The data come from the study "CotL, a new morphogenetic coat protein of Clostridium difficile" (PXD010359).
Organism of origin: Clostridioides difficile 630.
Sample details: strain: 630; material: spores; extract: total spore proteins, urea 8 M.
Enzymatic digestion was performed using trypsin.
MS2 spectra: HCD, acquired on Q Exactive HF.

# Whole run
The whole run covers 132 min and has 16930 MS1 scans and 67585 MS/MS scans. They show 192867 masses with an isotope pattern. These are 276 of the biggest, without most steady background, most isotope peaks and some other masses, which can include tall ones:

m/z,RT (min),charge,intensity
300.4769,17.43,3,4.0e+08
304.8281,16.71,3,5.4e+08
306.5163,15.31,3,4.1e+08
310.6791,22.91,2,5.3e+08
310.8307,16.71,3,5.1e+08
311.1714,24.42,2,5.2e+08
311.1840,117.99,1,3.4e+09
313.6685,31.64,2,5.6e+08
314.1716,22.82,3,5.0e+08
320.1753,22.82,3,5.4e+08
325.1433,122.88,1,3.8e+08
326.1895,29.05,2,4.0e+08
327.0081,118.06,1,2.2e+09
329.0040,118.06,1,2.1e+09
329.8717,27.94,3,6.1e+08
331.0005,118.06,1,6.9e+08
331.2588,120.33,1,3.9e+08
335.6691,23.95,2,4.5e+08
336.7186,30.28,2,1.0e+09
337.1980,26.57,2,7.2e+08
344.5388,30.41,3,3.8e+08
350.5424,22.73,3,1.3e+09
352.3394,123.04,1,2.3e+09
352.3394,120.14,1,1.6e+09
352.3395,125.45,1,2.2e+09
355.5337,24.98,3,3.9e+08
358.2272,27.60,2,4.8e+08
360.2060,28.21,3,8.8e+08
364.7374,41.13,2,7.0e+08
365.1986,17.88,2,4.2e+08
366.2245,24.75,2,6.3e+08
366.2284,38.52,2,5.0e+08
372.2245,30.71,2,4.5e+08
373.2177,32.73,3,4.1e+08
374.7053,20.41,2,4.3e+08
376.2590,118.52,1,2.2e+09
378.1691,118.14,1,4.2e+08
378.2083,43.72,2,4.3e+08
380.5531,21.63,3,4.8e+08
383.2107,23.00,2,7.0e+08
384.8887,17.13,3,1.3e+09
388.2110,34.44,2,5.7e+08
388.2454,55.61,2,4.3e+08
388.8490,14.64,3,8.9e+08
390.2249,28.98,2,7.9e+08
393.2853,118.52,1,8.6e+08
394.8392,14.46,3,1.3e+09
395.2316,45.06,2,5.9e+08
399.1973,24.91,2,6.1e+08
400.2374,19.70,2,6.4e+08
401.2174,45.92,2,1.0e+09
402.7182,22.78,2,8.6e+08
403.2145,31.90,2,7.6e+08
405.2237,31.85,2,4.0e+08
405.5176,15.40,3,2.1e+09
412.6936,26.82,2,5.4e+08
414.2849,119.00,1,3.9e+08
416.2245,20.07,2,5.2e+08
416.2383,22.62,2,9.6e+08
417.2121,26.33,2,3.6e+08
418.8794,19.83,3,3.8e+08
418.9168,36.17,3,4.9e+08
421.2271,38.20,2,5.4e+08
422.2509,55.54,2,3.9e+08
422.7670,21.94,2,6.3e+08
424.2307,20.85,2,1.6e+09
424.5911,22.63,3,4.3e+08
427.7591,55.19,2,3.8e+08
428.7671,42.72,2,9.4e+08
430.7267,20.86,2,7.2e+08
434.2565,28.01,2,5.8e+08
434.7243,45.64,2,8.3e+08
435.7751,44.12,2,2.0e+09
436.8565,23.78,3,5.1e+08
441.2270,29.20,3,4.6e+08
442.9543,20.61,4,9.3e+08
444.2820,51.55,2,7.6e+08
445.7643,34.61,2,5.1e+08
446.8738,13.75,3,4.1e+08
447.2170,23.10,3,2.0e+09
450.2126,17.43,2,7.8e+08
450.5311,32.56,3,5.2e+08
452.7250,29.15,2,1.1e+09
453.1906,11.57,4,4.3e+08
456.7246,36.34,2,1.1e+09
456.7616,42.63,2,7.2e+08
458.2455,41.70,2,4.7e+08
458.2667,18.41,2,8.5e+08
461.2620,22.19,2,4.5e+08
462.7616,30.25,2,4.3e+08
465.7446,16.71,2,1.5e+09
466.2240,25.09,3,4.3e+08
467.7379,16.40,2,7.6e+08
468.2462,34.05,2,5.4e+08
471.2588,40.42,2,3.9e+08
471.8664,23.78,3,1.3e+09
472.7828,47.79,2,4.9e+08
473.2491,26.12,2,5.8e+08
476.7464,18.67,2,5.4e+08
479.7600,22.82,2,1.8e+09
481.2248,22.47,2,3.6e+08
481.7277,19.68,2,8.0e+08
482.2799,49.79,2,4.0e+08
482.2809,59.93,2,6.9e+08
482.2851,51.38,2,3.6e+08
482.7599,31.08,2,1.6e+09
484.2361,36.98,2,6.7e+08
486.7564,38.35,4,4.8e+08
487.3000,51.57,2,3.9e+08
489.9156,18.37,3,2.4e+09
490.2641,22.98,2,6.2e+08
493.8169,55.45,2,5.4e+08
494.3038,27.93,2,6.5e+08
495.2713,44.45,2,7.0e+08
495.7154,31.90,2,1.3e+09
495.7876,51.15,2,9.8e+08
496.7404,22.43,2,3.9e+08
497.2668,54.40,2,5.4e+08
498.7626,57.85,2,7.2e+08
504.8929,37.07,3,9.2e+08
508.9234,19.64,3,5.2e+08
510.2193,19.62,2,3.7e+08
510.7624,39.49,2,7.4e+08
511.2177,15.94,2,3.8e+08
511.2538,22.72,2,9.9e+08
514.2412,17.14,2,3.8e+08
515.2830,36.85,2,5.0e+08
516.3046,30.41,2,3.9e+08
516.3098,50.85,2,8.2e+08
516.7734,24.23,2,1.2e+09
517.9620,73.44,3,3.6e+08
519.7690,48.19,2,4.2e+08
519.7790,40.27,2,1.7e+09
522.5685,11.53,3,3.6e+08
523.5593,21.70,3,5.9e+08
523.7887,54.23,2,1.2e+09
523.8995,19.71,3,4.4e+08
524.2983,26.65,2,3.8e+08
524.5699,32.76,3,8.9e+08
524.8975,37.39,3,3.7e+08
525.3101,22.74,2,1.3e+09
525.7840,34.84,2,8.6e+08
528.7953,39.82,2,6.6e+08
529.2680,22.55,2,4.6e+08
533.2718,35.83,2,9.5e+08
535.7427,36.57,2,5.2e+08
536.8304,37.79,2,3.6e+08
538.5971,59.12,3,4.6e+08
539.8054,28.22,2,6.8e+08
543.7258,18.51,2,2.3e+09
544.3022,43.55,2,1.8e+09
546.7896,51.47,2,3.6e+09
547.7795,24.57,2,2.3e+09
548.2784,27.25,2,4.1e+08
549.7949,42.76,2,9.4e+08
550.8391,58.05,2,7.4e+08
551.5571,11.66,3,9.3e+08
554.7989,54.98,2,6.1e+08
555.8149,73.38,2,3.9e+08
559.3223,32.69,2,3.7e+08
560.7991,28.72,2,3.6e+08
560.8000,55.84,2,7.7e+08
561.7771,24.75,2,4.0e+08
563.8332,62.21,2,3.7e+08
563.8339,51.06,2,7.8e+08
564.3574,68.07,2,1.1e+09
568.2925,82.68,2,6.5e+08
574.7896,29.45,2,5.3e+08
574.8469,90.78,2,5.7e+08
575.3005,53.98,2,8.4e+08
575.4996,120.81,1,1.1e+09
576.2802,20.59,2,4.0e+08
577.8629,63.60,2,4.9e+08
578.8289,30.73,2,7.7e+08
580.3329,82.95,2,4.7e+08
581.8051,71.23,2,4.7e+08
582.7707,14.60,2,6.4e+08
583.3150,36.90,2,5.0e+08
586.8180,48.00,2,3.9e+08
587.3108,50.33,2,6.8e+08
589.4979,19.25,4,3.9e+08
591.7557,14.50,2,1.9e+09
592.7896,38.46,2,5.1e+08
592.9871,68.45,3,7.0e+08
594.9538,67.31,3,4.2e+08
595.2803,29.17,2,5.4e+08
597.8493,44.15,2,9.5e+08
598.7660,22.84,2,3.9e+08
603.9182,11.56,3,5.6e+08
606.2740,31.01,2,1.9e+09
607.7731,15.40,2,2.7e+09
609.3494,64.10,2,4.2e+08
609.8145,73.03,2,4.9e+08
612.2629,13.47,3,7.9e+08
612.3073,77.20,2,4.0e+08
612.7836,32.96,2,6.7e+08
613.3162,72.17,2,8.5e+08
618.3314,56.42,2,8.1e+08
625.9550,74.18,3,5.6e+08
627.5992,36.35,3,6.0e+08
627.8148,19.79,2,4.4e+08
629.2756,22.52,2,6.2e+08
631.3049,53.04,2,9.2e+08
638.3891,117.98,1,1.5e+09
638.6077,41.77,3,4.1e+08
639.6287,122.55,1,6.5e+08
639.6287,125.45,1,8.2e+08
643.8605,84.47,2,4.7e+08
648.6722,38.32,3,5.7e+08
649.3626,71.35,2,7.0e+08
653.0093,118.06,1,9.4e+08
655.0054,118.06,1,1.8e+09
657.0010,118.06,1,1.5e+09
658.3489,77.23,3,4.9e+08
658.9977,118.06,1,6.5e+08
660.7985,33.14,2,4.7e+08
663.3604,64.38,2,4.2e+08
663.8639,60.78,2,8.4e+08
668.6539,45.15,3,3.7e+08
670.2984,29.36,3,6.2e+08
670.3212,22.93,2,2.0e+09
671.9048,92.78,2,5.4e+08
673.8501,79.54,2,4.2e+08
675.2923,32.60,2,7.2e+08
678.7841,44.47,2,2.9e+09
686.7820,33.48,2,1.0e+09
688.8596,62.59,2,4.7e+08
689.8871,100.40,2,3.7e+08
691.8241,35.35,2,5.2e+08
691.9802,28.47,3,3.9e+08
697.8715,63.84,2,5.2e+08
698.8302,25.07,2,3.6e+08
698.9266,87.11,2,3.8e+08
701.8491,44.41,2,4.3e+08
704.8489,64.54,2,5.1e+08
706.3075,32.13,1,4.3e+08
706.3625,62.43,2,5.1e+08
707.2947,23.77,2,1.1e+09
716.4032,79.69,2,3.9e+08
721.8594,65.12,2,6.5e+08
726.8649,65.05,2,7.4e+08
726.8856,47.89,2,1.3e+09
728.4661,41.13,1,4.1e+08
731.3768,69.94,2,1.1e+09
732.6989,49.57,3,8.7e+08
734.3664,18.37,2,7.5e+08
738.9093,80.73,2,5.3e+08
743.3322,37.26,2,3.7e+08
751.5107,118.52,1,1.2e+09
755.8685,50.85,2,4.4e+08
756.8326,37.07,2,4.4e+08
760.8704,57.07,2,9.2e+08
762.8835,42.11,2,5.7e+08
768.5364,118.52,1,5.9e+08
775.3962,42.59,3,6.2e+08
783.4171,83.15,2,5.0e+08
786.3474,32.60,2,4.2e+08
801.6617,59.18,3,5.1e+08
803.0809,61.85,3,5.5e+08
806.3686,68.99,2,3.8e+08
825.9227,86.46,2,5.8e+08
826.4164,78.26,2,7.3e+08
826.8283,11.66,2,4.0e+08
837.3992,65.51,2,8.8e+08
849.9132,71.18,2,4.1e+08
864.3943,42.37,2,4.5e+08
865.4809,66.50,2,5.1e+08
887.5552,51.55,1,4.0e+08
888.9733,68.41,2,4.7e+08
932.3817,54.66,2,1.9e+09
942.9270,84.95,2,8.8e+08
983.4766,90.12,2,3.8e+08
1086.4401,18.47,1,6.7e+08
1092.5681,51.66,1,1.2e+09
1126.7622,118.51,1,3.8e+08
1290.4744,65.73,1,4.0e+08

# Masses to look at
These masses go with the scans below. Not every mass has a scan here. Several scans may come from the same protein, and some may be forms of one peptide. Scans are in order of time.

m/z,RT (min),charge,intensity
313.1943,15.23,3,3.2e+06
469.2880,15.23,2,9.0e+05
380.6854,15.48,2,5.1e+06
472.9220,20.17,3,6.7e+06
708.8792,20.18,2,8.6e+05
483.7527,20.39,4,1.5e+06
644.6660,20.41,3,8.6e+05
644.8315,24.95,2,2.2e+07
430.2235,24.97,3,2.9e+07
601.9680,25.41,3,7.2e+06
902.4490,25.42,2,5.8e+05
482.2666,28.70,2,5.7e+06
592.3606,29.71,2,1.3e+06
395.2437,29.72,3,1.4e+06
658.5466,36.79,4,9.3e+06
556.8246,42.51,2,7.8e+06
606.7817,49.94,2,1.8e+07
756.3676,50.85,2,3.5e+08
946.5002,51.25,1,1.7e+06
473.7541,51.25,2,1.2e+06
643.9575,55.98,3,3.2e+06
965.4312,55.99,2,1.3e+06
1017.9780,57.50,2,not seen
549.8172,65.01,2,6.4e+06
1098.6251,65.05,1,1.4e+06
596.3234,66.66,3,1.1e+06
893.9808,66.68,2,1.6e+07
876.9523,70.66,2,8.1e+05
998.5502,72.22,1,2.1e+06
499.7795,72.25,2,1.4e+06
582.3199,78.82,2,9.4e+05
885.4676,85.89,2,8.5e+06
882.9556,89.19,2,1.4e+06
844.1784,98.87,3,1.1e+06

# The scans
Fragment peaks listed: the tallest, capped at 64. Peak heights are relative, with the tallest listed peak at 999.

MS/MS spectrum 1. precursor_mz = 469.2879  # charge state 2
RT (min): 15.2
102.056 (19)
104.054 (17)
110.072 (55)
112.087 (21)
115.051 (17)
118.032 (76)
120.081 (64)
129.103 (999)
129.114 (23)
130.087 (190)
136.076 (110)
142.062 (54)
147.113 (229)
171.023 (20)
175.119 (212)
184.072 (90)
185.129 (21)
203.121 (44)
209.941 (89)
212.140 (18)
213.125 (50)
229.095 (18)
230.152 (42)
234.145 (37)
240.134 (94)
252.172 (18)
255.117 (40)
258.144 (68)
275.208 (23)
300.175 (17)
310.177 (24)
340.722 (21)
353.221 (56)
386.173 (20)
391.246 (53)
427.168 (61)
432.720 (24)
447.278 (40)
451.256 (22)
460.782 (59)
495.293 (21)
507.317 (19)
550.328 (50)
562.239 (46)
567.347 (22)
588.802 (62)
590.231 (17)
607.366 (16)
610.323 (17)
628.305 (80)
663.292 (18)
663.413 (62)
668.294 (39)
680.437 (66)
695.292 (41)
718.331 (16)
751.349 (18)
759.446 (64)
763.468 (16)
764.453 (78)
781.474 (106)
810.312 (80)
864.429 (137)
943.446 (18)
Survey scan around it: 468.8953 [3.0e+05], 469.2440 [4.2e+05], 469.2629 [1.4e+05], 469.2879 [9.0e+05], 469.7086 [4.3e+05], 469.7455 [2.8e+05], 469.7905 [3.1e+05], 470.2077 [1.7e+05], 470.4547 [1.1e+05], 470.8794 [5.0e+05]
Best match: [+57.0215]-VTIVHRR
Posterior probability: 85%
Other possibilities: none of these (confidence 15%)
Labelled peaks: 129.103 a1, 175.119 y1, 781.474 y6, 240.134 b2-H2O, 764.453 y6-NH3, 258.144 b2, 680.437 y5, 663.413 y5-NH3, 460.782 p-NH3^2, 353.221 b3-H2O, 110.072 immonium H, 391.246 y6^2, 550.328 y4-NH3, 230.152 a2, 129.114 immonium R, 567.347 y4, 451.256 y3-NH3, 112.087 immonium R-NH3, 340.722 y5^2, 607.366 b5, 763.468 b6

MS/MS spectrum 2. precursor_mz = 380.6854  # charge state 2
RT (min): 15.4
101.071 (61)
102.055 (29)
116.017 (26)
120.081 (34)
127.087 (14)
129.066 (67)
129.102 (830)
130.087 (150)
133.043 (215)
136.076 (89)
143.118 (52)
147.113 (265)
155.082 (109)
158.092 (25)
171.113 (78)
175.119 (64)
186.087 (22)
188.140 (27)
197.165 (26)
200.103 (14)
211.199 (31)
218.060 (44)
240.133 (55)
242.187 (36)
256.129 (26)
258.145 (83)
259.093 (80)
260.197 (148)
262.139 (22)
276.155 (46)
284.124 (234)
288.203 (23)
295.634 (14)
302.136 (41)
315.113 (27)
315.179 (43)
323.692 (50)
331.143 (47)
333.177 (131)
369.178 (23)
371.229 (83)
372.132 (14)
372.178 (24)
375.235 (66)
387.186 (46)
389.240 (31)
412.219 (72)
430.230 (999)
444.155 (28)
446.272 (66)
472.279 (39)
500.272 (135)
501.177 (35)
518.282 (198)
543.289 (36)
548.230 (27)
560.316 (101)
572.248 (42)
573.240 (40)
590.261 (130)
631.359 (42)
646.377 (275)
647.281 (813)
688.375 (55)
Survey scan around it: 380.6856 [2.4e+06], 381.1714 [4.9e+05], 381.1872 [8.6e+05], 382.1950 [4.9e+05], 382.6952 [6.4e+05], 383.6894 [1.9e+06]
Best match: IGC[+57.0215]PGEK
Posterior probability: 99%
Labelled peaks: 430.230 y4, 129.102 y1-H2O, 647.281 y6, 147.113 y1, 284.124 int. PGE, 133.043 immonium C(cam), 130.087 y1-NH3, 333.177 y3, 590.261 y5, 155.082 int. PG, 258.145 y2-H2O, 171.113 b2, 412.219 y4-H2O, 143.118 a2, 331.143 b3, 276.155 y2, 218.060 int. GC[+57.0215], 572.248 y5-H2O, 573.240 y5-NH3, 102.055 immonium E, 444.155 int. C[+57.0215]PGE, 315.113 int. GC[+57.0215]P, 372.132 int. GC[+57.0215]PG, 127.087 int. PG-CO, 295.634 y5^2

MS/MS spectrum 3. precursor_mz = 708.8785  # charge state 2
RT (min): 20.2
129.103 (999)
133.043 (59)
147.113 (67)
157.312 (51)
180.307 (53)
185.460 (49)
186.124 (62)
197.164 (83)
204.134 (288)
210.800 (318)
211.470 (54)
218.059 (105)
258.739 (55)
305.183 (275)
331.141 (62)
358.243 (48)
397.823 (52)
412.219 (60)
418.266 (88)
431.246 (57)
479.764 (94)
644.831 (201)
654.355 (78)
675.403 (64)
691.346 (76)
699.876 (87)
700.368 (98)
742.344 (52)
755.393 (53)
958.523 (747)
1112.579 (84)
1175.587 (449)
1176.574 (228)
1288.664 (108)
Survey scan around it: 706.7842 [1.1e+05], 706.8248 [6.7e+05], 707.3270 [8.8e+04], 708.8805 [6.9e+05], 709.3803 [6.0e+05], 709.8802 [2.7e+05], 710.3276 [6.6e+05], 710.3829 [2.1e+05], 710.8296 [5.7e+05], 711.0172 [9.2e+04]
Best match: KIGC[+57.0215]PGEKELTGK
Posterior probability: 99%
Labelled peaks: 129.103 y1-H2O, 958.523 y9, 1175.587 y11, 204.134 y2, 305.183 y3, 644.831 y12^2, 1288.664 y12, 218.059 int. GC[+57.0215], 700.368 p-NH3^2, 479.764 y9^2, 418.266 y4, 699.876 p-H2O^2, 1112.579 b10, 147.113 y1, 675.403 y6, 186.124 y2-H2O, 412.219 int. PGEK, 133.043 immonium C(cam)

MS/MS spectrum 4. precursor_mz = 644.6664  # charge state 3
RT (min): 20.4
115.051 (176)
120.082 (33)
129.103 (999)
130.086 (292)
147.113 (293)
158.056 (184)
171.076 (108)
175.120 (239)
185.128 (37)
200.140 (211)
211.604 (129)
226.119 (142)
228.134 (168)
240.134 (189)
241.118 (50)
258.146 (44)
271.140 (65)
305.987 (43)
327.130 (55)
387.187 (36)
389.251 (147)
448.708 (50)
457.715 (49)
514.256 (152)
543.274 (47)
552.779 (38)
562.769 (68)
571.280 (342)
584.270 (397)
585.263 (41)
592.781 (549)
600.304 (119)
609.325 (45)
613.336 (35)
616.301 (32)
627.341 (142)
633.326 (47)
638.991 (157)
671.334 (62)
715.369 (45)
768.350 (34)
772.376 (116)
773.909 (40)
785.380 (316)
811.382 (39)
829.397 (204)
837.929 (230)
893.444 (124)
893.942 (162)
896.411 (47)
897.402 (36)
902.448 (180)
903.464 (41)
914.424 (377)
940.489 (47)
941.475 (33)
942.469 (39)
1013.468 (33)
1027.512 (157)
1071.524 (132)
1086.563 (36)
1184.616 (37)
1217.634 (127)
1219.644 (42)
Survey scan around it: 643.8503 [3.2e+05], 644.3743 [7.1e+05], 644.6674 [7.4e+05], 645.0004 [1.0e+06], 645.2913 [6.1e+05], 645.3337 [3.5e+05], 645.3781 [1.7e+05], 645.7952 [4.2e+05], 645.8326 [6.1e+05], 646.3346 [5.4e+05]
Best match: KEENTIMVERPTDNKK
Posterior probability: 90%
Labelled peaks: 129.103 y1-H2O, 584.270 b5-H2O, 147.113 y1, 130.086 y1-NH3, 837.929 y14^2, 829.397 b14^2, 240.134 b2-H2O, 902.448 y15^2, 893.942 y15-NH3^2, 638.991 p-NH3^3, 389.251 y3, 1217.634 y10, 893.444 b15^2, 772.376 b13^2, 241.118 b2-NH3, 715.369 b6, 609.325 y10^2, 258.146 b2, 387.187 b3

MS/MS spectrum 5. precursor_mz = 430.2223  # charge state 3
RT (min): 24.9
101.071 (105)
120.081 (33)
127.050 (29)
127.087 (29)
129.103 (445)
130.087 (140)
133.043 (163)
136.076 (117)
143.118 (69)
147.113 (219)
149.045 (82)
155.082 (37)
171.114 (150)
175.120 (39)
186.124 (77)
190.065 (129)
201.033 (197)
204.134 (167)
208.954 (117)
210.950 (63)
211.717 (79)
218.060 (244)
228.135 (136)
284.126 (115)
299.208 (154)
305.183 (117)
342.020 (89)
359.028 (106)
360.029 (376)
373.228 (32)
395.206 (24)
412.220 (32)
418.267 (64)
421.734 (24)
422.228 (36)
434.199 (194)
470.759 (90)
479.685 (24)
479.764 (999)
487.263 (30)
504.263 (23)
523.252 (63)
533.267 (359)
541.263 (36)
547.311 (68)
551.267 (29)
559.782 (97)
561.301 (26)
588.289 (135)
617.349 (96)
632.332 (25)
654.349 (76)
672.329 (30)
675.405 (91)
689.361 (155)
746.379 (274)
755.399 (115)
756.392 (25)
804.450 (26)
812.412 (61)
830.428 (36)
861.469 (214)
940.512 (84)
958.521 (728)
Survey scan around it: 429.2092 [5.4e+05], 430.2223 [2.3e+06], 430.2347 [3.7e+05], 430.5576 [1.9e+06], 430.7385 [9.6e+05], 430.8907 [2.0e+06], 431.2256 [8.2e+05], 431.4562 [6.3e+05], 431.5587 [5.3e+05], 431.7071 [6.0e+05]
Relative to scan 3, this peptide measures about 128.10 Da lighter. The peaks in common include scan 3's y1, y2, y3, y4, y6, y9 and y9^2.
Best match: IGC[+57.0215]PGEKELTGK
Posterior probability: 99%
Labelled peaks: 479.764 y9^2, 958.521 y9, 129.103 y1-H2O, 218.060 int. GC[+57.0215], 147.113 y1, 861.469 y8, 204.134 y2, 133.043 immonium C(cam), 171.114 b2, 130.087 y1-NH3, 588.289 y11^2, 190.065 int. GC[+57.0215]-CO, 305.183 y3, 284.126 int. PGE, 559.782 y10^2, 675.405 y6, 470.759 y9-H2O^2, 940.512 y9-H2O, 186.124 y2-H2O, 654.349 int. PGEKEL, 143.118 a2, 547.311 y5, 418.267 y4, 155.082 int. PG, 541.263 int. PGEKE, 422.228 y8-H2O^2, 412.220 int. PGEK, 551.267 y10-NH3^2, 127.087 int. PG-CO, 804.450 y7

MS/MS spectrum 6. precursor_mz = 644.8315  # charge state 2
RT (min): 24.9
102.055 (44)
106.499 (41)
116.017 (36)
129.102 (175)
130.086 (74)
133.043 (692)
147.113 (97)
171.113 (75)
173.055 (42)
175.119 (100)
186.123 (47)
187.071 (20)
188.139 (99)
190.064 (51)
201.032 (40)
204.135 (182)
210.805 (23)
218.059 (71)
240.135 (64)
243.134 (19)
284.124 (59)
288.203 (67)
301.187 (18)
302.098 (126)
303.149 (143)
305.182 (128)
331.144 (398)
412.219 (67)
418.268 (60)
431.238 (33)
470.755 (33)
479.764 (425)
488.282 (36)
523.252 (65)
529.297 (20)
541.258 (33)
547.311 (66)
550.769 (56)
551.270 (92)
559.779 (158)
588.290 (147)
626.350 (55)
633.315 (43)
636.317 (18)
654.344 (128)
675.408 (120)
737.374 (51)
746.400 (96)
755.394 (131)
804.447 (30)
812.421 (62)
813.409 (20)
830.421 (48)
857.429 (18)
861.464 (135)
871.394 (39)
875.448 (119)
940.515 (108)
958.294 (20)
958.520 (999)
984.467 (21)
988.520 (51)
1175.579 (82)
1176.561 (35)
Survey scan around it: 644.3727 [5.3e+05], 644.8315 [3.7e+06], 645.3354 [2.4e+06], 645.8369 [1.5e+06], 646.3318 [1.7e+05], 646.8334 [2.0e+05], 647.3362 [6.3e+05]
Same neutral mass as scan 5, at another charge and at about the same time. Recurring here: that scan's y5, y6, y7, y8, y9, y9^2, y10^2 and y11^2.
Best match: IGC[+57.0215]PGEKELTGK
Posterior probability: 99%
Labelled peaks: 958.520 y9, 133.043 immonium C(cam), 479.764 y9^2, 331.144 b3, 204.135 y2, 129.102 y1-H2O, 559.779 y10^2, 588.290 y11^2, 303.149 a3, 861.464 y8, 654.344 int. PGEKEL, 305.182 y3, 675.408 y6, 940.515 y9-H2O, 147.113 y1, 551.270 y10-NH3^2, 1175.579 y11, 171.113 b2, 130.086 y1-NH3, 218.059 int. GC[+57.0215], 412.219 int. PGEK, 547.311 y5, 418.268 y4, 284.124 int. PGE, 550.769 y10-H2O^2, 190.064 int. GC[+57.0215]-CO, 186.123 y2-H2O, 102.055 immonium E, 871.394 b8, 431.238 y8^2, 470.755 y9-H2O^2, 804.447 y7, 187.071 int. GE, 529.297 y5-H2O, 243.134 int. EL, 636.317 p-NH3^2

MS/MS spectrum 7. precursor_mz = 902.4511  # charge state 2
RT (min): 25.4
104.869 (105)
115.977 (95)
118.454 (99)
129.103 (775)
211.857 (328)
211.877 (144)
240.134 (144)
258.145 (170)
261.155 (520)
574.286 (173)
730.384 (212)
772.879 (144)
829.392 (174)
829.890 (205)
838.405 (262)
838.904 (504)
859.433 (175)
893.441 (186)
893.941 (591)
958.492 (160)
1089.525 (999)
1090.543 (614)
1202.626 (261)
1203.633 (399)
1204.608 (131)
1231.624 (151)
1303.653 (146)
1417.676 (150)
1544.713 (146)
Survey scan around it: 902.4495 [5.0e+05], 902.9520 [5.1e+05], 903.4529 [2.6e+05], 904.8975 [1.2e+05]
Relative to scan 4, the neutral mass is about 128.09 Da lighter. Recurring here: scan 4's b2 and b14^2. Shifted by that mass, divided by the ion's charge: that scan's y3 to 261.155 (y2 here), y10 to 1089.525 (y9 here), y15^2 to 838.405 (y14^2 here).
Best match: KEENTIMVERPTDNK
Posterior probability: 99%
Labelled peaks: 1089.525 y9, 129.103 y1-H2O, 893.941 p-NH3^2, 261.155 y2, 838.904 y14^2 M+1, 838.405 y14^2, 1202.626 y10, 730.384 y6, 829.890 y14-NH3^2, 893.441 p-H2O^2, 859.433 y7, 829.392 b14^2, 574.286 y5, 258.145 b2, 958.492 y8, 1303.653 y11, 240.134 b2-H2O

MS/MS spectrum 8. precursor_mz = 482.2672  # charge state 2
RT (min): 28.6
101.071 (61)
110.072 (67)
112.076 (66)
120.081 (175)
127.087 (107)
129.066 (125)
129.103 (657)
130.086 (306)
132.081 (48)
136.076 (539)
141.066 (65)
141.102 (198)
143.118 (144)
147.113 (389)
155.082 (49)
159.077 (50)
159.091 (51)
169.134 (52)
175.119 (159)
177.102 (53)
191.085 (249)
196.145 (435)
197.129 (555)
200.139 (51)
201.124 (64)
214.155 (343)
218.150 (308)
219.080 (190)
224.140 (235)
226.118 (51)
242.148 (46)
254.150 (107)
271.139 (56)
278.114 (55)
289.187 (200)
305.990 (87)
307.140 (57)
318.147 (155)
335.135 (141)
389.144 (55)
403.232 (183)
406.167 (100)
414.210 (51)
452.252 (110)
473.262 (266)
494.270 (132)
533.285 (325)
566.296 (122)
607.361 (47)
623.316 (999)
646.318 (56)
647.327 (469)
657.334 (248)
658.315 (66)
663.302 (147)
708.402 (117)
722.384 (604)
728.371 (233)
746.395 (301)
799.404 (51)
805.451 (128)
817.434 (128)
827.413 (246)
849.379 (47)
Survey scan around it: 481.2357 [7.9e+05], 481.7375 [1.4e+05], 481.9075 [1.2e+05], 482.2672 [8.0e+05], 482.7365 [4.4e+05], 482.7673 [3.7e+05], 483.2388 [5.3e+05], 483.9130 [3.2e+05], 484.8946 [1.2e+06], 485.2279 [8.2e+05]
Best match: QLVGNYAAK
Posterior probability: 99%
Labelled peaks: 623.316 y6, 129.103 y1-H2O, 722.384 y7, 136.076 immonium Y, 147.113 y1, 214.155 a2, 218.150 y2, 130.086 y1-NH3, 746.395 b7, 473.262 p-H2O^2, 657.334 b6-H2O, 224.140 b2-H2O, 728.371 b7-H2O, 289.187 y3, 335.135 int. GNY, 494.270 b5-H2O, 566.296 y5, 452.252 y4, 658.315 b6-NH3, 201.124 y2-NH3, 101.071 a1, 271.139 int. VGN, 278.114 int. NY, 200.139 y2-H2O, 799.404 b8-H2O, 242.148 b2

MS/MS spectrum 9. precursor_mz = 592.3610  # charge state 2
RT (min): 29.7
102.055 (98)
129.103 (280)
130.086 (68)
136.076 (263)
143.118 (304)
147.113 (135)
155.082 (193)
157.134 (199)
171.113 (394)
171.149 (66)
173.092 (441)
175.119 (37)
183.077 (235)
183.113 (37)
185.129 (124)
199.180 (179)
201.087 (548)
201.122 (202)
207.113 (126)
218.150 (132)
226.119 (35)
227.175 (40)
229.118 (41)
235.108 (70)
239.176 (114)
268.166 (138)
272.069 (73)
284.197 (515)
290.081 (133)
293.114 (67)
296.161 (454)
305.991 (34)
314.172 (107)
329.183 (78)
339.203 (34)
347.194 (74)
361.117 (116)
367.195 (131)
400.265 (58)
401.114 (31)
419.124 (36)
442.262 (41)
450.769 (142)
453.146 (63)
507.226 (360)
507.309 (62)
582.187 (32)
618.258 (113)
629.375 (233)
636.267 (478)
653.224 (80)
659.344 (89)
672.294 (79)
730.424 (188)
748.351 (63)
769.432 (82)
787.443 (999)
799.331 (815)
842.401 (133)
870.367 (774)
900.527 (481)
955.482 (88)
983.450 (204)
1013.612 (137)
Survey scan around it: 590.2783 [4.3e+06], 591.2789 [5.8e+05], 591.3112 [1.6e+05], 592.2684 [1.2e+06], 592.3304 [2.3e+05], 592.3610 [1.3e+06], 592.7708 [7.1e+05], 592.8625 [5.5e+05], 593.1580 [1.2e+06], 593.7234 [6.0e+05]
Best match: AVIIGTGATPRK
Posterior probability: 99%
Labelled peaks: 787.443 y8, 284.197 b3, 900.527 y9, 171.113 b2, 143.118 a2, 129.103 y1-H2O, 629.375 y6, 730.424 y7, 450.769 y9^2, 1013.612 y10, 147.113 y1, 769.432 y8-H2O, 329.183 int. IGTG, 130.086 y1-NH3, 507.309 y10^2, 400.265 y3

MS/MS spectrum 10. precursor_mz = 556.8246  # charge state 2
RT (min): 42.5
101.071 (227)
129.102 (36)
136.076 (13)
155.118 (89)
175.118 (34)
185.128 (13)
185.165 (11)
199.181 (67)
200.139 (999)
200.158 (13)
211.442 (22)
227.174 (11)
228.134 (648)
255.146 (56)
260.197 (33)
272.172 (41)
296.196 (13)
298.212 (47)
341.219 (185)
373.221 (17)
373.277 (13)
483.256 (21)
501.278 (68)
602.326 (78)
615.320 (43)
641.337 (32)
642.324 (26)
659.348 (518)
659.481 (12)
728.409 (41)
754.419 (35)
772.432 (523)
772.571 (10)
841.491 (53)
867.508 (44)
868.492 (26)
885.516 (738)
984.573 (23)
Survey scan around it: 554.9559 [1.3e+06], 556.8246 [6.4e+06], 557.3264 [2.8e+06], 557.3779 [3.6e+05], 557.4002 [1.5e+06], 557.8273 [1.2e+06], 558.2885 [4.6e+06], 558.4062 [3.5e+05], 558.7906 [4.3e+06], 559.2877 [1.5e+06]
Best match: [+57.0215]-AVIIGTGATPR
Posterior probability: 70%
Other possibilities: none of these (confidence 30%)
Labelled peaks: 200.139 a2, 885.516 y9, 228.134 b2, 772.432 y8, 659.348 y7, 101.071 a1, 341.219 b3, 602.326 y6, 501.278 y5, 199.181 int. II-CO, 255.146 y2-NH3, 867.508 y9-H2O, 272.172 y2, 754.419 y8-H2O, 175.118 y1, 641.337 y7-H2O, 868.492 y9-NH3, 642.324 y7-NH3, 373.221 y3, 227.174 int. II

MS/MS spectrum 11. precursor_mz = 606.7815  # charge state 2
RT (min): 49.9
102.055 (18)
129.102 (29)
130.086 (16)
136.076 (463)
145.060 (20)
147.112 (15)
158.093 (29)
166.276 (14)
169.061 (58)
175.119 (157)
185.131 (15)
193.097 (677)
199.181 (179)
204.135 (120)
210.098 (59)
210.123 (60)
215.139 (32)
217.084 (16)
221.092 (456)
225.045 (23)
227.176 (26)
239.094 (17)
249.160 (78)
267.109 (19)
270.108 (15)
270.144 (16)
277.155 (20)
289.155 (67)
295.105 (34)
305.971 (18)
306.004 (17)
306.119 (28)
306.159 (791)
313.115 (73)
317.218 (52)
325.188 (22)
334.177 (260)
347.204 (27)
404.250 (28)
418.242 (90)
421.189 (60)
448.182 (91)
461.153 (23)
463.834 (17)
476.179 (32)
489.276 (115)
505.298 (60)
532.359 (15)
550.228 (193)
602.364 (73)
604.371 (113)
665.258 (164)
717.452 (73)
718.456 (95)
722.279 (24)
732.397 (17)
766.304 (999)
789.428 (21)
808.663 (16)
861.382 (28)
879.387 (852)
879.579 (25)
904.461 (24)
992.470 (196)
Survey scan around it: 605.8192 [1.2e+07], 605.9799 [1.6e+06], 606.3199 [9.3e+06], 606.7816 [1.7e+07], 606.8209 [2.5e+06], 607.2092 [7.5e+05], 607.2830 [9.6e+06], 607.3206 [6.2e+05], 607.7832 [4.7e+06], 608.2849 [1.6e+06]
Best match: GYIITDEDMR
Posterior probability: 99%
Labelled peaks: 766.304 y6, 879.387 y7, 306.159 y2, 193.097 a2, 136.076 immonium Y, 221.092 b2, 334.177 b3, 992.470 y8, 550.228 y4, 199.181 int. II-CO, 665.258 y5, 175.119 y1, 249.160 int. YI-CO, 421.189 y3, 215.139 int. IT, 158.093 y1-NH3, 861.382 y7-H2O, 227.176 int. II, 461.153 int. TDED, 277.155 int. YI, 102.055 immonium E, 217.084 int. TD
Probably mixed in: EGSGYIVTSIGK, charge 2, m/z 605.82; its peaks: 147.112 y1, 204.135 y2, 317.218 y3, 404.250 y4, 505.298 y5, 717.452 y7

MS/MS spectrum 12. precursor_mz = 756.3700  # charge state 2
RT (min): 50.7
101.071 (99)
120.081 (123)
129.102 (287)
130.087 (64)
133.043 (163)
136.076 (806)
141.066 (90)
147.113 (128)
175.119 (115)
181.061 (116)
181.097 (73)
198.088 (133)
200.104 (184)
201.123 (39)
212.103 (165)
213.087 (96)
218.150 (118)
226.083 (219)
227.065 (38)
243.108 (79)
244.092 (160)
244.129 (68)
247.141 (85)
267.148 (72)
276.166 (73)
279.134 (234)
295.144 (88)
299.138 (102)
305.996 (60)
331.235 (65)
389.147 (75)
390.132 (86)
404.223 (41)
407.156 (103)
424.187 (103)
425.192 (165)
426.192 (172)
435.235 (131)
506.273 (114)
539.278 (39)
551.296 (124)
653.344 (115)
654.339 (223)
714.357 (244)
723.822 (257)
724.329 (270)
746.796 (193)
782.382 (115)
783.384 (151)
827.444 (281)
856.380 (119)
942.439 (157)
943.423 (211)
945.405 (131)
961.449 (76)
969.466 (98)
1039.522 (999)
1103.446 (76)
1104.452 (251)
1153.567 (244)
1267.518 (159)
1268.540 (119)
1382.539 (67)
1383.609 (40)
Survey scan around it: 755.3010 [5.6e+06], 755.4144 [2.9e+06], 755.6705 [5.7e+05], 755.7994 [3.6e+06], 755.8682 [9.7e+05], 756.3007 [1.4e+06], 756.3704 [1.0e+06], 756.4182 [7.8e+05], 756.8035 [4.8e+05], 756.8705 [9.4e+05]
Best match: GTAQNPDIYFQTR with an M+1 precursor
Posterior probability: 90%
Labelled peaks: 1039.522 y8, 136.076 immonium Y, 827.444 y6, 714.357 y5, 1153.567 y9, 943.423 b9-NH3, 212.103 b3-H2O, 942.439 b9-H2O, 551.296 y4, 120.081 immonium F, 175.119 y1, 101.071 immonium Q, 141.066 b2-H2O, 276.166 y2, 404.223 y3

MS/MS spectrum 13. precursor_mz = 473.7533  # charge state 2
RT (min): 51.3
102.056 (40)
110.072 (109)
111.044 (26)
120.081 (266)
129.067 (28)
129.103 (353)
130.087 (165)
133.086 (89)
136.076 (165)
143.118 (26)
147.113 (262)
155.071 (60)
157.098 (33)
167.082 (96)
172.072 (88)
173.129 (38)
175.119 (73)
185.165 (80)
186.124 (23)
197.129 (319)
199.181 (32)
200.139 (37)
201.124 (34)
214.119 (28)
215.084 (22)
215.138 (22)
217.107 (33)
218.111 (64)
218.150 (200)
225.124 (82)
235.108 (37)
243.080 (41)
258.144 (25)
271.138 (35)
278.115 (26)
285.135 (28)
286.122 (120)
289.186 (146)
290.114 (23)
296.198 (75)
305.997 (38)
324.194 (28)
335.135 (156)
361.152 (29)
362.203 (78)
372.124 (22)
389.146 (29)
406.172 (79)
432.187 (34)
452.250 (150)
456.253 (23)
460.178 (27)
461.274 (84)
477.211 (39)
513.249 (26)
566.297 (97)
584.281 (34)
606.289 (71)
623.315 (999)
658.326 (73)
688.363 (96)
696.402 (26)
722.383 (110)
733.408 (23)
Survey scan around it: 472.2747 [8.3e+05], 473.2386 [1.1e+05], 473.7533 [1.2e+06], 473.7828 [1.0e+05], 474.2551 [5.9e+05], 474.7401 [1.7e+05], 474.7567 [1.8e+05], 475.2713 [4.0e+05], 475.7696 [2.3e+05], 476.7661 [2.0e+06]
Against scan 8, this peptide measures about 17.03 Da lighter. Recurring here: scan 8's y1, y2, y3, y4, y5, y6 and y7. Shifted by that mass: scan 8's b2 to 225.124.
Best match: [-17.0265]-QLVGNYAAK
Posterior probability: 99%
Labelled peaks: 623.315 y6, 129.103 y1-H2O, 197.129 a2, 147.113 y1, 218.150 y2, 136.076 immonium Y, 130.087 y1-NH3, 335.135 int. GNY, 452.250 y4, 289.186 y3, 722.383 y7, 566.297 y5, 172.072 int. GN, 225.124 b2, 406.172 int. GNYA, 296.198 a3, 658.326 b6, 606.289 y6-NH3, 218.111 y4-NH3^2, 200.139 y2-H2O, 235.108 int. YA, 271.138 int. VGN, 201.124 y2-NH3, 157.098 int. VG, 324.194 b3, 278.115 int. NY

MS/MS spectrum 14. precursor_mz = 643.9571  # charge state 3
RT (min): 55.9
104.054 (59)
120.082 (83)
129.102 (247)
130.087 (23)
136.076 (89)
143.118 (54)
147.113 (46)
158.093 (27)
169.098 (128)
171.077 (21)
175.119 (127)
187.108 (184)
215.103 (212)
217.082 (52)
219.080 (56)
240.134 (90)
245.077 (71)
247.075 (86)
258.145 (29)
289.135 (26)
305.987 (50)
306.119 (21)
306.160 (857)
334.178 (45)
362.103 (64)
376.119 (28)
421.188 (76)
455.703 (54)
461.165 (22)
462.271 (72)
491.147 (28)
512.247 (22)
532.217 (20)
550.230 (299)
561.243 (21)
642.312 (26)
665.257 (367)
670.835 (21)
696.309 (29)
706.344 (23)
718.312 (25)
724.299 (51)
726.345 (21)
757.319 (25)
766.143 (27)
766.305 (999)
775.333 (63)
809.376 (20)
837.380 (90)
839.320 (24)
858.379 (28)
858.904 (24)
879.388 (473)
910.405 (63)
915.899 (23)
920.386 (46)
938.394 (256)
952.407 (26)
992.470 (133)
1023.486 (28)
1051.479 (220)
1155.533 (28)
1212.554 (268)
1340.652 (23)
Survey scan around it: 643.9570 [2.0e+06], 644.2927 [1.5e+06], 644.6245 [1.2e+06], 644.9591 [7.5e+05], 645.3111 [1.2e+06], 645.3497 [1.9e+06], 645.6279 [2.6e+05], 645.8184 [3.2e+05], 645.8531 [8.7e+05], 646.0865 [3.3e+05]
Compared with scan 11, this peptide measures about 717.30 Da heavier. The peaks in common include that scan's y1, y2, y3, y4, y5, y6, y7 and y8. Shifted by that mass: scan 11's b2 to 938.394 (b8 here), b3 to 1051.479 (b9 here).
Best match: VDMDEKGYIITDEDMR
Posterior probability: 99%
Labelled peaks: 766.305 y6, 306.160 y2, 879.388 y7, 665.257 y5, 550.230 y4, 1212.554 y10, 938.394 b8, 1051.479 b9, 215.103 b2, 187.108 a2, 992.470 y8, 175.119 y1, 240.134 int. EK-H2O, 136.076 immonium Y, 247.075 int. DM, 421.188 y3, 462.271 int. KGYI, 245.077 int. DE, 362.103 int. DMD, 775.333 b7, 104.054 immonium M, 219.080 int. DM-CO, 217.082 int. TD, 920.386 b8-H2O, 334.178 int. GYI, 258.145 int. EK, 376.119 int. MDE, 858.379 y14^2, 1155.533 y9, 1023.486 a9, 491.147 int. DMDE, 158.093 y1-NH3, 289.135 y2-NH3, 757.319 b7-H2O, 718.312 b6, 915.899 y15^2, 1340.652 y11, 670.835 y11^2, 726.345 y12-H2O^2, 532.217 y4-H2O

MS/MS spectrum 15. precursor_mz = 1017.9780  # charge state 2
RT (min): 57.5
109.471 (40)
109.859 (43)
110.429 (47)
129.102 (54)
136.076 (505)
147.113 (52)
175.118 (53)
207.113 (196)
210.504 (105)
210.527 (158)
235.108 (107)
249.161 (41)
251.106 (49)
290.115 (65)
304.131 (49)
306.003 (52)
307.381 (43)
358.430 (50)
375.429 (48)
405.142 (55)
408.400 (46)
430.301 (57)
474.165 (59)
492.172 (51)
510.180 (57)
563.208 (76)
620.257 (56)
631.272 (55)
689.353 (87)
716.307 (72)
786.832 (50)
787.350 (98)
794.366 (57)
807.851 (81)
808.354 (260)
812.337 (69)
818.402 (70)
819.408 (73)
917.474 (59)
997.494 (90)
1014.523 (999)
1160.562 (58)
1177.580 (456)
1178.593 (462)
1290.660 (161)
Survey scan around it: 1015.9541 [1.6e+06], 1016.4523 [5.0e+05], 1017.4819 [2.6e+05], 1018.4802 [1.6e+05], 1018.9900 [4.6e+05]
Best match: no reliable match

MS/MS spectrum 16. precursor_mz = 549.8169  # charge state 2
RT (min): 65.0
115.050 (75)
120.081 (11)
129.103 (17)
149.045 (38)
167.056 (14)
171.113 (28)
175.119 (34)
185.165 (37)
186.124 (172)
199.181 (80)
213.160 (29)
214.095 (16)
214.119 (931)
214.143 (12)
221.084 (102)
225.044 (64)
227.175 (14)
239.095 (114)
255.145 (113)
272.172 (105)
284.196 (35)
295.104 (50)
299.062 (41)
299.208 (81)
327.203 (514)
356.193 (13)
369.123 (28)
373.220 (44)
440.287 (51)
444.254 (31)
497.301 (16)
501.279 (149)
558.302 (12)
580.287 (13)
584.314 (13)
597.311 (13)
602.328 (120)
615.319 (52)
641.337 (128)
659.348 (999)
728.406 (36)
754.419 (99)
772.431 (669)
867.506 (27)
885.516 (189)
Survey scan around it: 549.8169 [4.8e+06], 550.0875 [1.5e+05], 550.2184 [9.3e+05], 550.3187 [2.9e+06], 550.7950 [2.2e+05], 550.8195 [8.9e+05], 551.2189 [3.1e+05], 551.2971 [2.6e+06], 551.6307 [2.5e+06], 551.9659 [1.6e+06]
Best match: [+43.0058]-AVIIGTGATPR
Posterior probability: 90%
Labelled peaks: 659.348 y7, 214.119 b2, 772.431 y8, 327.203 b3, 885.516 y9, 186.124 a2, 501.279 y5, 641.337 y7-H2O, 602.328 y6, 255.145 y2-NH3, 272.172 y2, 754.419 y8-H2O, 299.208 a3, 199.181 int. II-CO, 115.050 b1, 440.287 b4, 373.220 y3, 185.165 int. VI-CO, 284.196 int. IIG, 175.119 y1, 444.254 y4, 213.160 int. VI, 171.113 int. IG, 867.506 y9-H2O, 227.175 int. II, 584.314 y6-H2O, 356.193 y3-NH3

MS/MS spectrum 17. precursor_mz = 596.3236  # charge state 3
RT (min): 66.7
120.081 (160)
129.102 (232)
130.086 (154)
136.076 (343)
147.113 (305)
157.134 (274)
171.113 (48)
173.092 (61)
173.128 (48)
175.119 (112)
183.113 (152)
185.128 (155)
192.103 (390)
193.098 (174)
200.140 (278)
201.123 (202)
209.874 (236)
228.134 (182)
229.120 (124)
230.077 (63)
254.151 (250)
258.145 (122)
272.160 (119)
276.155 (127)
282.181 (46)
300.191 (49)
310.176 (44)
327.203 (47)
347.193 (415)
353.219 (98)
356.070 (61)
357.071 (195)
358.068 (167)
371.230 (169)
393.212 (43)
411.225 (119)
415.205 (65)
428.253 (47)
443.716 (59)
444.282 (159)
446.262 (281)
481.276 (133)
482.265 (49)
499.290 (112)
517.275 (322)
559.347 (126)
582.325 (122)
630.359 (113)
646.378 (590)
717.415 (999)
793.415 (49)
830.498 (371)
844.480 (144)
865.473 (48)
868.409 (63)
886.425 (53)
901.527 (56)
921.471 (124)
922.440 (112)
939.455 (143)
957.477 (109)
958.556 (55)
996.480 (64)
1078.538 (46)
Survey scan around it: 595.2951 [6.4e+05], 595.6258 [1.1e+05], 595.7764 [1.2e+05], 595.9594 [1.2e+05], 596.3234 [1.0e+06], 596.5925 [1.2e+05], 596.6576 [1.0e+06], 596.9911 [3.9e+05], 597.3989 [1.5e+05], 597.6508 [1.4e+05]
Best match: QVVTATNDGAIASIVAEK
Posterior probability: 99%
Labelled peaks: 717.415 y7, 646.378 y6, 347.193 y3, 830.498 y8, 147.113 y1, 446.262 y4, 200.140 a2, 157.134 int. AI-CO, 254.151 int. VTA-H2O, 129.102 y1-H2O, 201.123 int. VT, 228.134 b2, 371.230 int. VVTA, 185.128 int. AI, 130.086 y1-NH3, 183.113 int. VT-H2O, 939.455 b10-H2O, 481.276 b5-H2O, 276.155 y2, 559.347 y5, 582.325 b6-H2O, 258.145 y2-H2O, 272.160 int. VTA, 411.225 b4-NH3, 499.290 b5, 868.409 b9-H2O, 230.077 int. ND, 173.092 int. TA, 901.527 y9, 958.556 y10, 886.425 b9, 300.191 int. VVT, 482.265 b5-NH3, 171.113 int. VA, 173.128 int. VT-CO, 327.203 b3, 428.253 b4, 282.181 int. VVT-H2O, 310.176 b3-NH3

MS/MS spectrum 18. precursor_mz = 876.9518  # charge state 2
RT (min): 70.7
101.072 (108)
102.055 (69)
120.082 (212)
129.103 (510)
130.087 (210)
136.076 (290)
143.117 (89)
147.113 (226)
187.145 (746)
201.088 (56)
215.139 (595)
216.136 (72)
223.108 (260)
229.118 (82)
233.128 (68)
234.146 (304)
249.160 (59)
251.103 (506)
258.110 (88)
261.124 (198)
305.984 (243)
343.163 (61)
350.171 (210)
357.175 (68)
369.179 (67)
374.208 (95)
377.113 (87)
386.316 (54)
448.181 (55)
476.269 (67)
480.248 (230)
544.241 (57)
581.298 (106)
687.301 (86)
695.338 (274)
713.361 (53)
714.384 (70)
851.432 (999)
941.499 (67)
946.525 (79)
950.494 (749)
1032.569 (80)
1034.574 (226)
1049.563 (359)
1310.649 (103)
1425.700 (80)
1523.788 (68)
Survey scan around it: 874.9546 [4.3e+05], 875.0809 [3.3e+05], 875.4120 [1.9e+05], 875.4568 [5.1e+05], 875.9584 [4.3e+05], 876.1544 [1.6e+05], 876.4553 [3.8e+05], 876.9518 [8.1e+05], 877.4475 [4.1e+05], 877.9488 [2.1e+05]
Best match: TLLDNM[+15.9949]VVGVNTGFEK
Posterior probability: 90%
Labelled peaks: 851.432 y8, 950.494 y9, 187.145 a2, 215.139 b2, 129.103 y1-H2O, 1049.563 y10, 695.338 y6, 480.248 y4, 147.113 y1, 120.082 immonium F, 130.087 y1-NH3, 581.298 y5, 1310.649 y12, 377.113 int. DNM[+15.9949], 687.301 b6-NH3, 229.118 int. LD, 102.055 immonium E, 343.163 int. LDN

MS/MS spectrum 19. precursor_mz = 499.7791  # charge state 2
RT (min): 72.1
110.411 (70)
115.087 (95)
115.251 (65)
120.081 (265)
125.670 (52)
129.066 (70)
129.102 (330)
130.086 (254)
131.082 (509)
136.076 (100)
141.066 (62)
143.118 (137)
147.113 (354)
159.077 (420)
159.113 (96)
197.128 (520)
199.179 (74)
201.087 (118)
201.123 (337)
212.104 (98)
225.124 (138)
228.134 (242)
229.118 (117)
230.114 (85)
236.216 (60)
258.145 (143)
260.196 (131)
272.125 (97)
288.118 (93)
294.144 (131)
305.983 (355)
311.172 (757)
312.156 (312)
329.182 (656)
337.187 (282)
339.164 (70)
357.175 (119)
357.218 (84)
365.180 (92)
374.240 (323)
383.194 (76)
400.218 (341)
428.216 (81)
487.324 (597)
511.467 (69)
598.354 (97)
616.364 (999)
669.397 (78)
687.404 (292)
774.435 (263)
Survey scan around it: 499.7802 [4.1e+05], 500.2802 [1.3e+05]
Best match: [-17.0265]-QLSAELNIK
Posterior probability: 99%
Labelled peaks: 616.364 y5, 487.324 y4, 197.128 a2, 131.082 int. SA-CO, 159.077 int. SA, 147.113 y1, 201.123 int. LS, 129.102 y1-H2O, 374.240 y3, 312.156 b3, 687.404 y6, 774.435 y7, 130.086 y1-NH3, 228.134 int. LN, 225.124 b2, 260.196 y2, 294.144 b3-H2O, 357.175 int. ELN, 201.087 int. AE, 598.354 y5-H2O, 288.118 int. SAE, 365.180 b4-H2O, 428.216 int. AELN, 669.397 y6-H2O, 383.194 b4, 339.164 int. ELN-H2O, 141.066 int. SA-H2O

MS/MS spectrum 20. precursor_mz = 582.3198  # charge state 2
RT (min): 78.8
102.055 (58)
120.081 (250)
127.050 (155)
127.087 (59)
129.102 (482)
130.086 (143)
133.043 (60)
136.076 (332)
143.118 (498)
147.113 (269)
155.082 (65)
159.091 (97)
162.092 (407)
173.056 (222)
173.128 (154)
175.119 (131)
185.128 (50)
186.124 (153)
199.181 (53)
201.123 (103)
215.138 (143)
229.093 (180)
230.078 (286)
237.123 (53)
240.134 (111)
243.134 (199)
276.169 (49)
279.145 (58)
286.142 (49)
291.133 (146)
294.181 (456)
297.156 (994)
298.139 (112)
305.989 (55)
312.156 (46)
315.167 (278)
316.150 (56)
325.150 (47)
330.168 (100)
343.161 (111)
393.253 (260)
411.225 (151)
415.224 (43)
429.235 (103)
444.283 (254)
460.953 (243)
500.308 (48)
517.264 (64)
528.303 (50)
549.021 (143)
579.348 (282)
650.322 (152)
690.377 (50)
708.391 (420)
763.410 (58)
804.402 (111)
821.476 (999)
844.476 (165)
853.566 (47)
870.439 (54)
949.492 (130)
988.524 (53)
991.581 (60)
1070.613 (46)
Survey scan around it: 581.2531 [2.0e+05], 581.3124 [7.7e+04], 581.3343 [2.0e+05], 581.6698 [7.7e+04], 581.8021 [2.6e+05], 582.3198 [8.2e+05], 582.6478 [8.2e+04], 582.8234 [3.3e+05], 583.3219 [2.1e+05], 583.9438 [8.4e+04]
Best match: GDGILESVVFK
Posterior probability: 99%
Labelled peaks: 821.476 y7, 129.102 y1-H2O, 294.181 y2, 708.391 y6, 230.078 b3, 579.348 y5, 315.167 a4, 147.113 y1, 393.253 y3, 120.081 immonium F, 173.056 b2, 130.086 y1-NH3, 298.139 int. ESV-H2O, 343.161 b4, 429.235 int. LESV, 330.168 int. LES, 991.581 y9, 102.055 immonium E, 316.150 int. ESV, 690.377 y6-H2O, 276.169 y2-H2O, 286.142 int. DGI, 325.150 b4-H2O, 312.156 int. LES-H2O

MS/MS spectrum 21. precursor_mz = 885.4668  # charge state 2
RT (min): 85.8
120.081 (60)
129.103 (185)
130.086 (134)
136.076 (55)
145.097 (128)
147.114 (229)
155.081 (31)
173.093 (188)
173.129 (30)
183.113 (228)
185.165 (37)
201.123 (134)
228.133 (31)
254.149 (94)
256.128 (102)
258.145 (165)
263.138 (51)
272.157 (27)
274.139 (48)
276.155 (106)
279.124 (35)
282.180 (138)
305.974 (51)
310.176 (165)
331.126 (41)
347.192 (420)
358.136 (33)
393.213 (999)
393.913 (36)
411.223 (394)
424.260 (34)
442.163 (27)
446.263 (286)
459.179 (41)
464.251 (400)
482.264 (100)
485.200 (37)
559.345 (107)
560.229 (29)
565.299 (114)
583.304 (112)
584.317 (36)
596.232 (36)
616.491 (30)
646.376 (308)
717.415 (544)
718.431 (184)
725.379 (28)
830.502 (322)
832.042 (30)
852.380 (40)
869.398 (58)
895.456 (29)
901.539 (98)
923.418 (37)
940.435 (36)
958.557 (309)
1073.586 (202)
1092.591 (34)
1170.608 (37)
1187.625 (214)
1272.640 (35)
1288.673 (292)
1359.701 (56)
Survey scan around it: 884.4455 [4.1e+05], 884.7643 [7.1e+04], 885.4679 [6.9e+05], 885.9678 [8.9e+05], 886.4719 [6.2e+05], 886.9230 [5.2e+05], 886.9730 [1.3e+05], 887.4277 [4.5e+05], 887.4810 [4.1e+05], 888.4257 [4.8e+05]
Compared with scan 17, this peptide measures about 17.03 Da lighter. The peaks in common include that scan's y3, y4, y5, y6, y7, y8, y9 and y10. Shifted by that mass: scan 17's b3 to 310.176, b4 to 411.223, b5 to 482.264, b9 to 869.398.
Best match: [-17.0265]-QVVTATNDGAIASIVAEK
Posterior probability: 99%
Labelled peaks: 393.213 b4-H2O, 717.415 y7, 347.192 y3, 464.251 b5-H2O, 411.223 b4, 830.502 y8, 958.557 y10, 646.376 y6, 1288.673 y13, 446.263 y4, 147.114 y1, 183.113 a2, 1187.625 y12, 1073.586 y11, 173.093 int. TA, 129.103 y1-H2O, 310.176 b3, 258.145 y2-H2O, 282.180 a3, 130.086 y1-NH3, 201.123 int. VT, 145.097 int. TA-CO, 565.299 b6-H2O, 583.304 b6, 559.345 y5, 276.155 y2, 256.128 int. TAT-H2O, 482.264 b5, 901.539 y9, 869.398 b9, 1359.701 y14, 274.139 int. TAT, 331.126 int. TND, 852.380 b9-NH3, 1170.608 y12-NH3, 923.418 b10-NH3, 940.435 b10, 358.136 int. NDGA, 155.081 int. TA-H2O, 173.129 int. VT-CO

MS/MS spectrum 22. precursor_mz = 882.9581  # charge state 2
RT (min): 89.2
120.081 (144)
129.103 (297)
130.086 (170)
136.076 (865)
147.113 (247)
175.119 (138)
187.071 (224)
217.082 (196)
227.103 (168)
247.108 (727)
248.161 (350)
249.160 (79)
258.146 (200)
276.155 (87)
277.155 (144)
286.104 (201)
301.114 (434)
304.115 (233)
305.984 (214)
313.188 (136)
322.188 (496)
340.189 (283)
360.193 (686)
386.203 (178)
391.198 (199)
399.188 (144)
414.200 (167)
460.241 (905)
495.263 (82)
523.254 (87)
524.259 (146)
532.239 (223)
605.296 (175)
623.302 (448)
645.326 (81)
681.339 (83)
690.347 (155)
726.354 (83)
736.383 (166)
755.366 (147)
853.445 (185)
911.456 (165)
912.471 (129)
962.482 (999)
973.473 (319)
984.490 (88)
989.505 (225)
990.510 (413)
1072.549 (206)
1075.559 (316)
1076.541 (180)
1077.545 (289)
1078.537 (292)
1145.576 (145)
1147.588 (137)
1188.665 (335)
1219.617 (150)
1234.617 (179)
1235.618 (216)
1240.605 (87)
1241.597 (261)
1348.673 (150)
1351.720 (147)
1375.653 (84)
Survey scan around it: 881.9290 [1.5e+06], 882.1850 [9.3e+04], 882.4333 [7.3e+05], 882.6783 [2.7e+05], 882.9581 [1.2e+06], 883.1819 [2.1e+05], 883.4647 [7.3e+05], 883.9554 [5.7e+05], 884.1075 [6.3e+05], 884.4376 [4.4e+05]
Best match: GENLYLLPEIYPDTK
Posterior probability: 99%
Labelled peaks: 962.482 y8, 460.241 y4, 136.076 immonium Y, 623.302 y5, 301.114 b3, 248.161 y2, 1188.665 y10, 1075.559 y9, 129.103 y1-H2O, 340.189 int. LPE, 147.113 y1, 187.071 b2, 391.198 int. NLY, 386.203 a4, 605.296 y5-H2O, 130.086 y1-NH3, 414.200 b4, 736.383 y6, 690.347 b6, 1351.720 y11
Probably mixed in: TDSLLSHVMVYELEK, charge 2, m/z 882.45; its peaks: 217.082 b2, 276.155 y2, 304.115 b3, 853.445 b8, 911.456 y7, 1147.588 y9, 1234.617 y10, 1375.653 b12

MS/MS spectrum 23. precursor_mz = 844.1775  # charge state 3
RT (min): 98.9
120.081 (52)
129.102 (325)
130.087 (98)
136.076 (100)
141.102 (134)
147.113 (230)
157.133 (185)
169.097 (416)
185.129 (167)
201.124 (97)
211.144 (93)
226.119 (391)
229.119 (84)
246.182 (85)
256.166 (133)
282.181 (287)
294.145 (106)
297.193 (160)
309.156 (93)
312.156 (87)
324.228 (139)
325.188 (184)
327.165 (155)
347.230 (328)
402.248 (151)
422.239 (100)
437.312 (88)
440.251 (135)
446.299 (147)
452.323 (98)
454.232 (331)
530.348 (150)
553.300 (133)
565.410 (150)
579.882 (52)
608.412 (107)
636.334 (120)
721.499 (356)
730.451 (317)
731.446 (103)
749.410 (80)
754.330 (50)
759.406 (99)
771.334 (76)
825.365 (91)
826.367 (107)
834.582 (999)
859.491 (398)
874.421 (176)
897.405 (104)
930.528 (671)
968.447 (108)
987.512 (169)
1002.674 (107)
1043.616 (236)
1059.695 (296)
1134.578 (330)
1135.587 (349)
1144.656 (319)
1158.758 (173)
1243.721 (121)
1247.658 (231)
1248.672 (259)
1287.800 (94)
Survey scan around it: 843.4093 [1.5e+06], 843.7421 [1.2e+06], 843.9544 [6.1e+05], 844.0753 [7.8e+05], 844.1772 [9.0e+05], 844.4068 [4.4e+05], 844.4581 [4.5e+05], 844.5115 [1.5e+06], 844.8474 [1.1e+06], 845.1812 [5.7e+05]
Best match: IGVKPIIIPAGVEVTIAEGNLVTVK
Posterior probability: 99%
Labelled peaks: 834.582 b8, 930.528 y9, 169.097 int. PA, 859.491 y8, 226.119 int. PAG, 721.499 b7, 454.232 int. PAGVE, 347.230 y3, 129.102 y1-H2O, 1144.656 y11, 730.451 y7, 1059.695 b11, 282.181 int. IPA, 1043.616 y10, 147.113 y1, 157.133 int. IA-CO, 325.188 int. PAGV, 1158.758 b12, 185.129 int. IA, 530.348 b11^2, 446.299 y4, 324.228 int. PII, 141.102 int. PA-CO, 553.300 int. PAGVEV, 1243.721 y12, 608.412 b6, 1002.674 b10, 452.323 int. KPII, 130.087 y1-NH3, 201.124 int. VT, 1287.800 b13, 211.144 int. PI, 437.312 int. PIII, 246.182 y2, 229.119 int. VE, 579.882 b12^2

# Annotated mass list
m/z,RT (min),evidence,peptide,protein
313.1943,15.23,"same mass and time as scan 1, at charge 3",[+57.0215]-VTIVHRR,trxB3
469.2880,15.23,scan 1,[+57.0215]-VTIVHRR,trxB3
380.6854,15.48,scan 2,IGC[+57.0215]PGEK,trxB3
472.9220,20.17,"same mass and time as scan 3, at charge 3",KIGC[+57.0215]PGEKELTGK,trxB3
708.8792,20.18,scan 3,KIGC[+57.0215]PGEKELTGK,trxB3
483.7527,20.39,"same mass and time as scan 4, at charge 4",KEENTIMVERPTDNKK,rplF
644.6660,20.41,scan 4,KEENTIMVERPTDNKK,rplF
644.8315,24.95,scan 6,IGC[+57.0215]PGEKELTGK,trxB3
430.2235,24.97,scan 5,IGC[+57.0215]PGEKELTGK,trxB3
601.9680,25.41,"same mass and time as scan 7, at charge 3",KEENTIMVERPTDNK,rplF
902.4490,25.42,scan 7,KEENTIMVERPTDNK,rplF
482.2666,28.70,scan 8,QLVGNYAAK,rplF
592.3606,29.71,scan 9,AVIIGTGATPRK,trxB3
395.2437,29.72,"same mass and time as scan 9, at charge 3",AVIIGTGATPRK,trxB3
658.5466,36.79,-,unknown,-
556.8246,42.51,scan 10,[+57.0215]-AVIIGTGATPR (uncertain),"trxB3, if the peptide is right"
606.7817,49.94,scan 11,GYIITDEDMR,trxB3
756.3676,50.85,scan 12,GTAQNPDIYFQTR with an M+1 precursor,pfo
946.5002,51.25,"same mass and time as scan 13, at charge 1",[-17.0265]-QLVGNYAAK,rplF
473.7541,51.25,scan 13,[-17.0265]-QLVGNYAAK,rplF
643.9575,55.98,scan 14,VDMDEKGYIITDEDMR,trxB3
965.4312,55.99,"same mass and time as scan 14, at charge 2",VDMDEKGYIITDEDMR,trxB3
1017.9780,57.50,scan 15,unknown,-
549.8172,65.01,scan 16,[+43.0058]-AVIIGTGATPR,trxB3
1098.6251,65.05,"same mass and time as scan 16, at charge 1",[+43.0058]-AVIIGTGATPR,trxB3
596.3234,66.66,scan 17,QVVTATNDGAIASIVAEK,trxB3
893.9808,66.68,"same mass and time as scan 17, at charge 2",QVVTATNDGAIASIVAEK,trxB3
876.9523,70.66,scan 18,TLLDNM[+15.9949]VVGVNTGFEK,rplF
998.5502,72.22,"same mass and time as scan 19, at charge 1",[-17.0265]-QLSAELNIK,rplF
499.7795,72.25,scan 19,[-17.0265]-QLSAELNIK,rplF
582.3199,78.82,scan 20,GDGILESVVFK,trxB3
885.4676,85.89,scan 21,[-17.0265]-QVVTATNDGAIASIVAEK,trxB3
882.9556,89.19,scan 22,GENLYLLPEIYPDTK,RNA methyltransferase (Q189A0)
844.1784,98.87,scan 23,IGVKPIIIPAGVEVTIAEGNLVTVK,rplF

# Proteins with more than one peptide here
- Scans 1, 2, 3, 5, 6, 9, 11, 14, 16, 17, 20 and 21: 10 peptides of Thioredoxin reductase (trxB3, Q185M7). These scans cover residues 106-129, 170-176, 208-218, 256-271 and 290-307 of its 315 residues. Scan 10 may belong here too.
- Scans 4, 7, 8, 13, 18, 19 and 23: 6 peptides of Large ribosomal subunit protein uL6 (rplF, Q18CH5). These scans cover residues 4-28, 37-61, 71-86 and 140-148 of its 180 residues.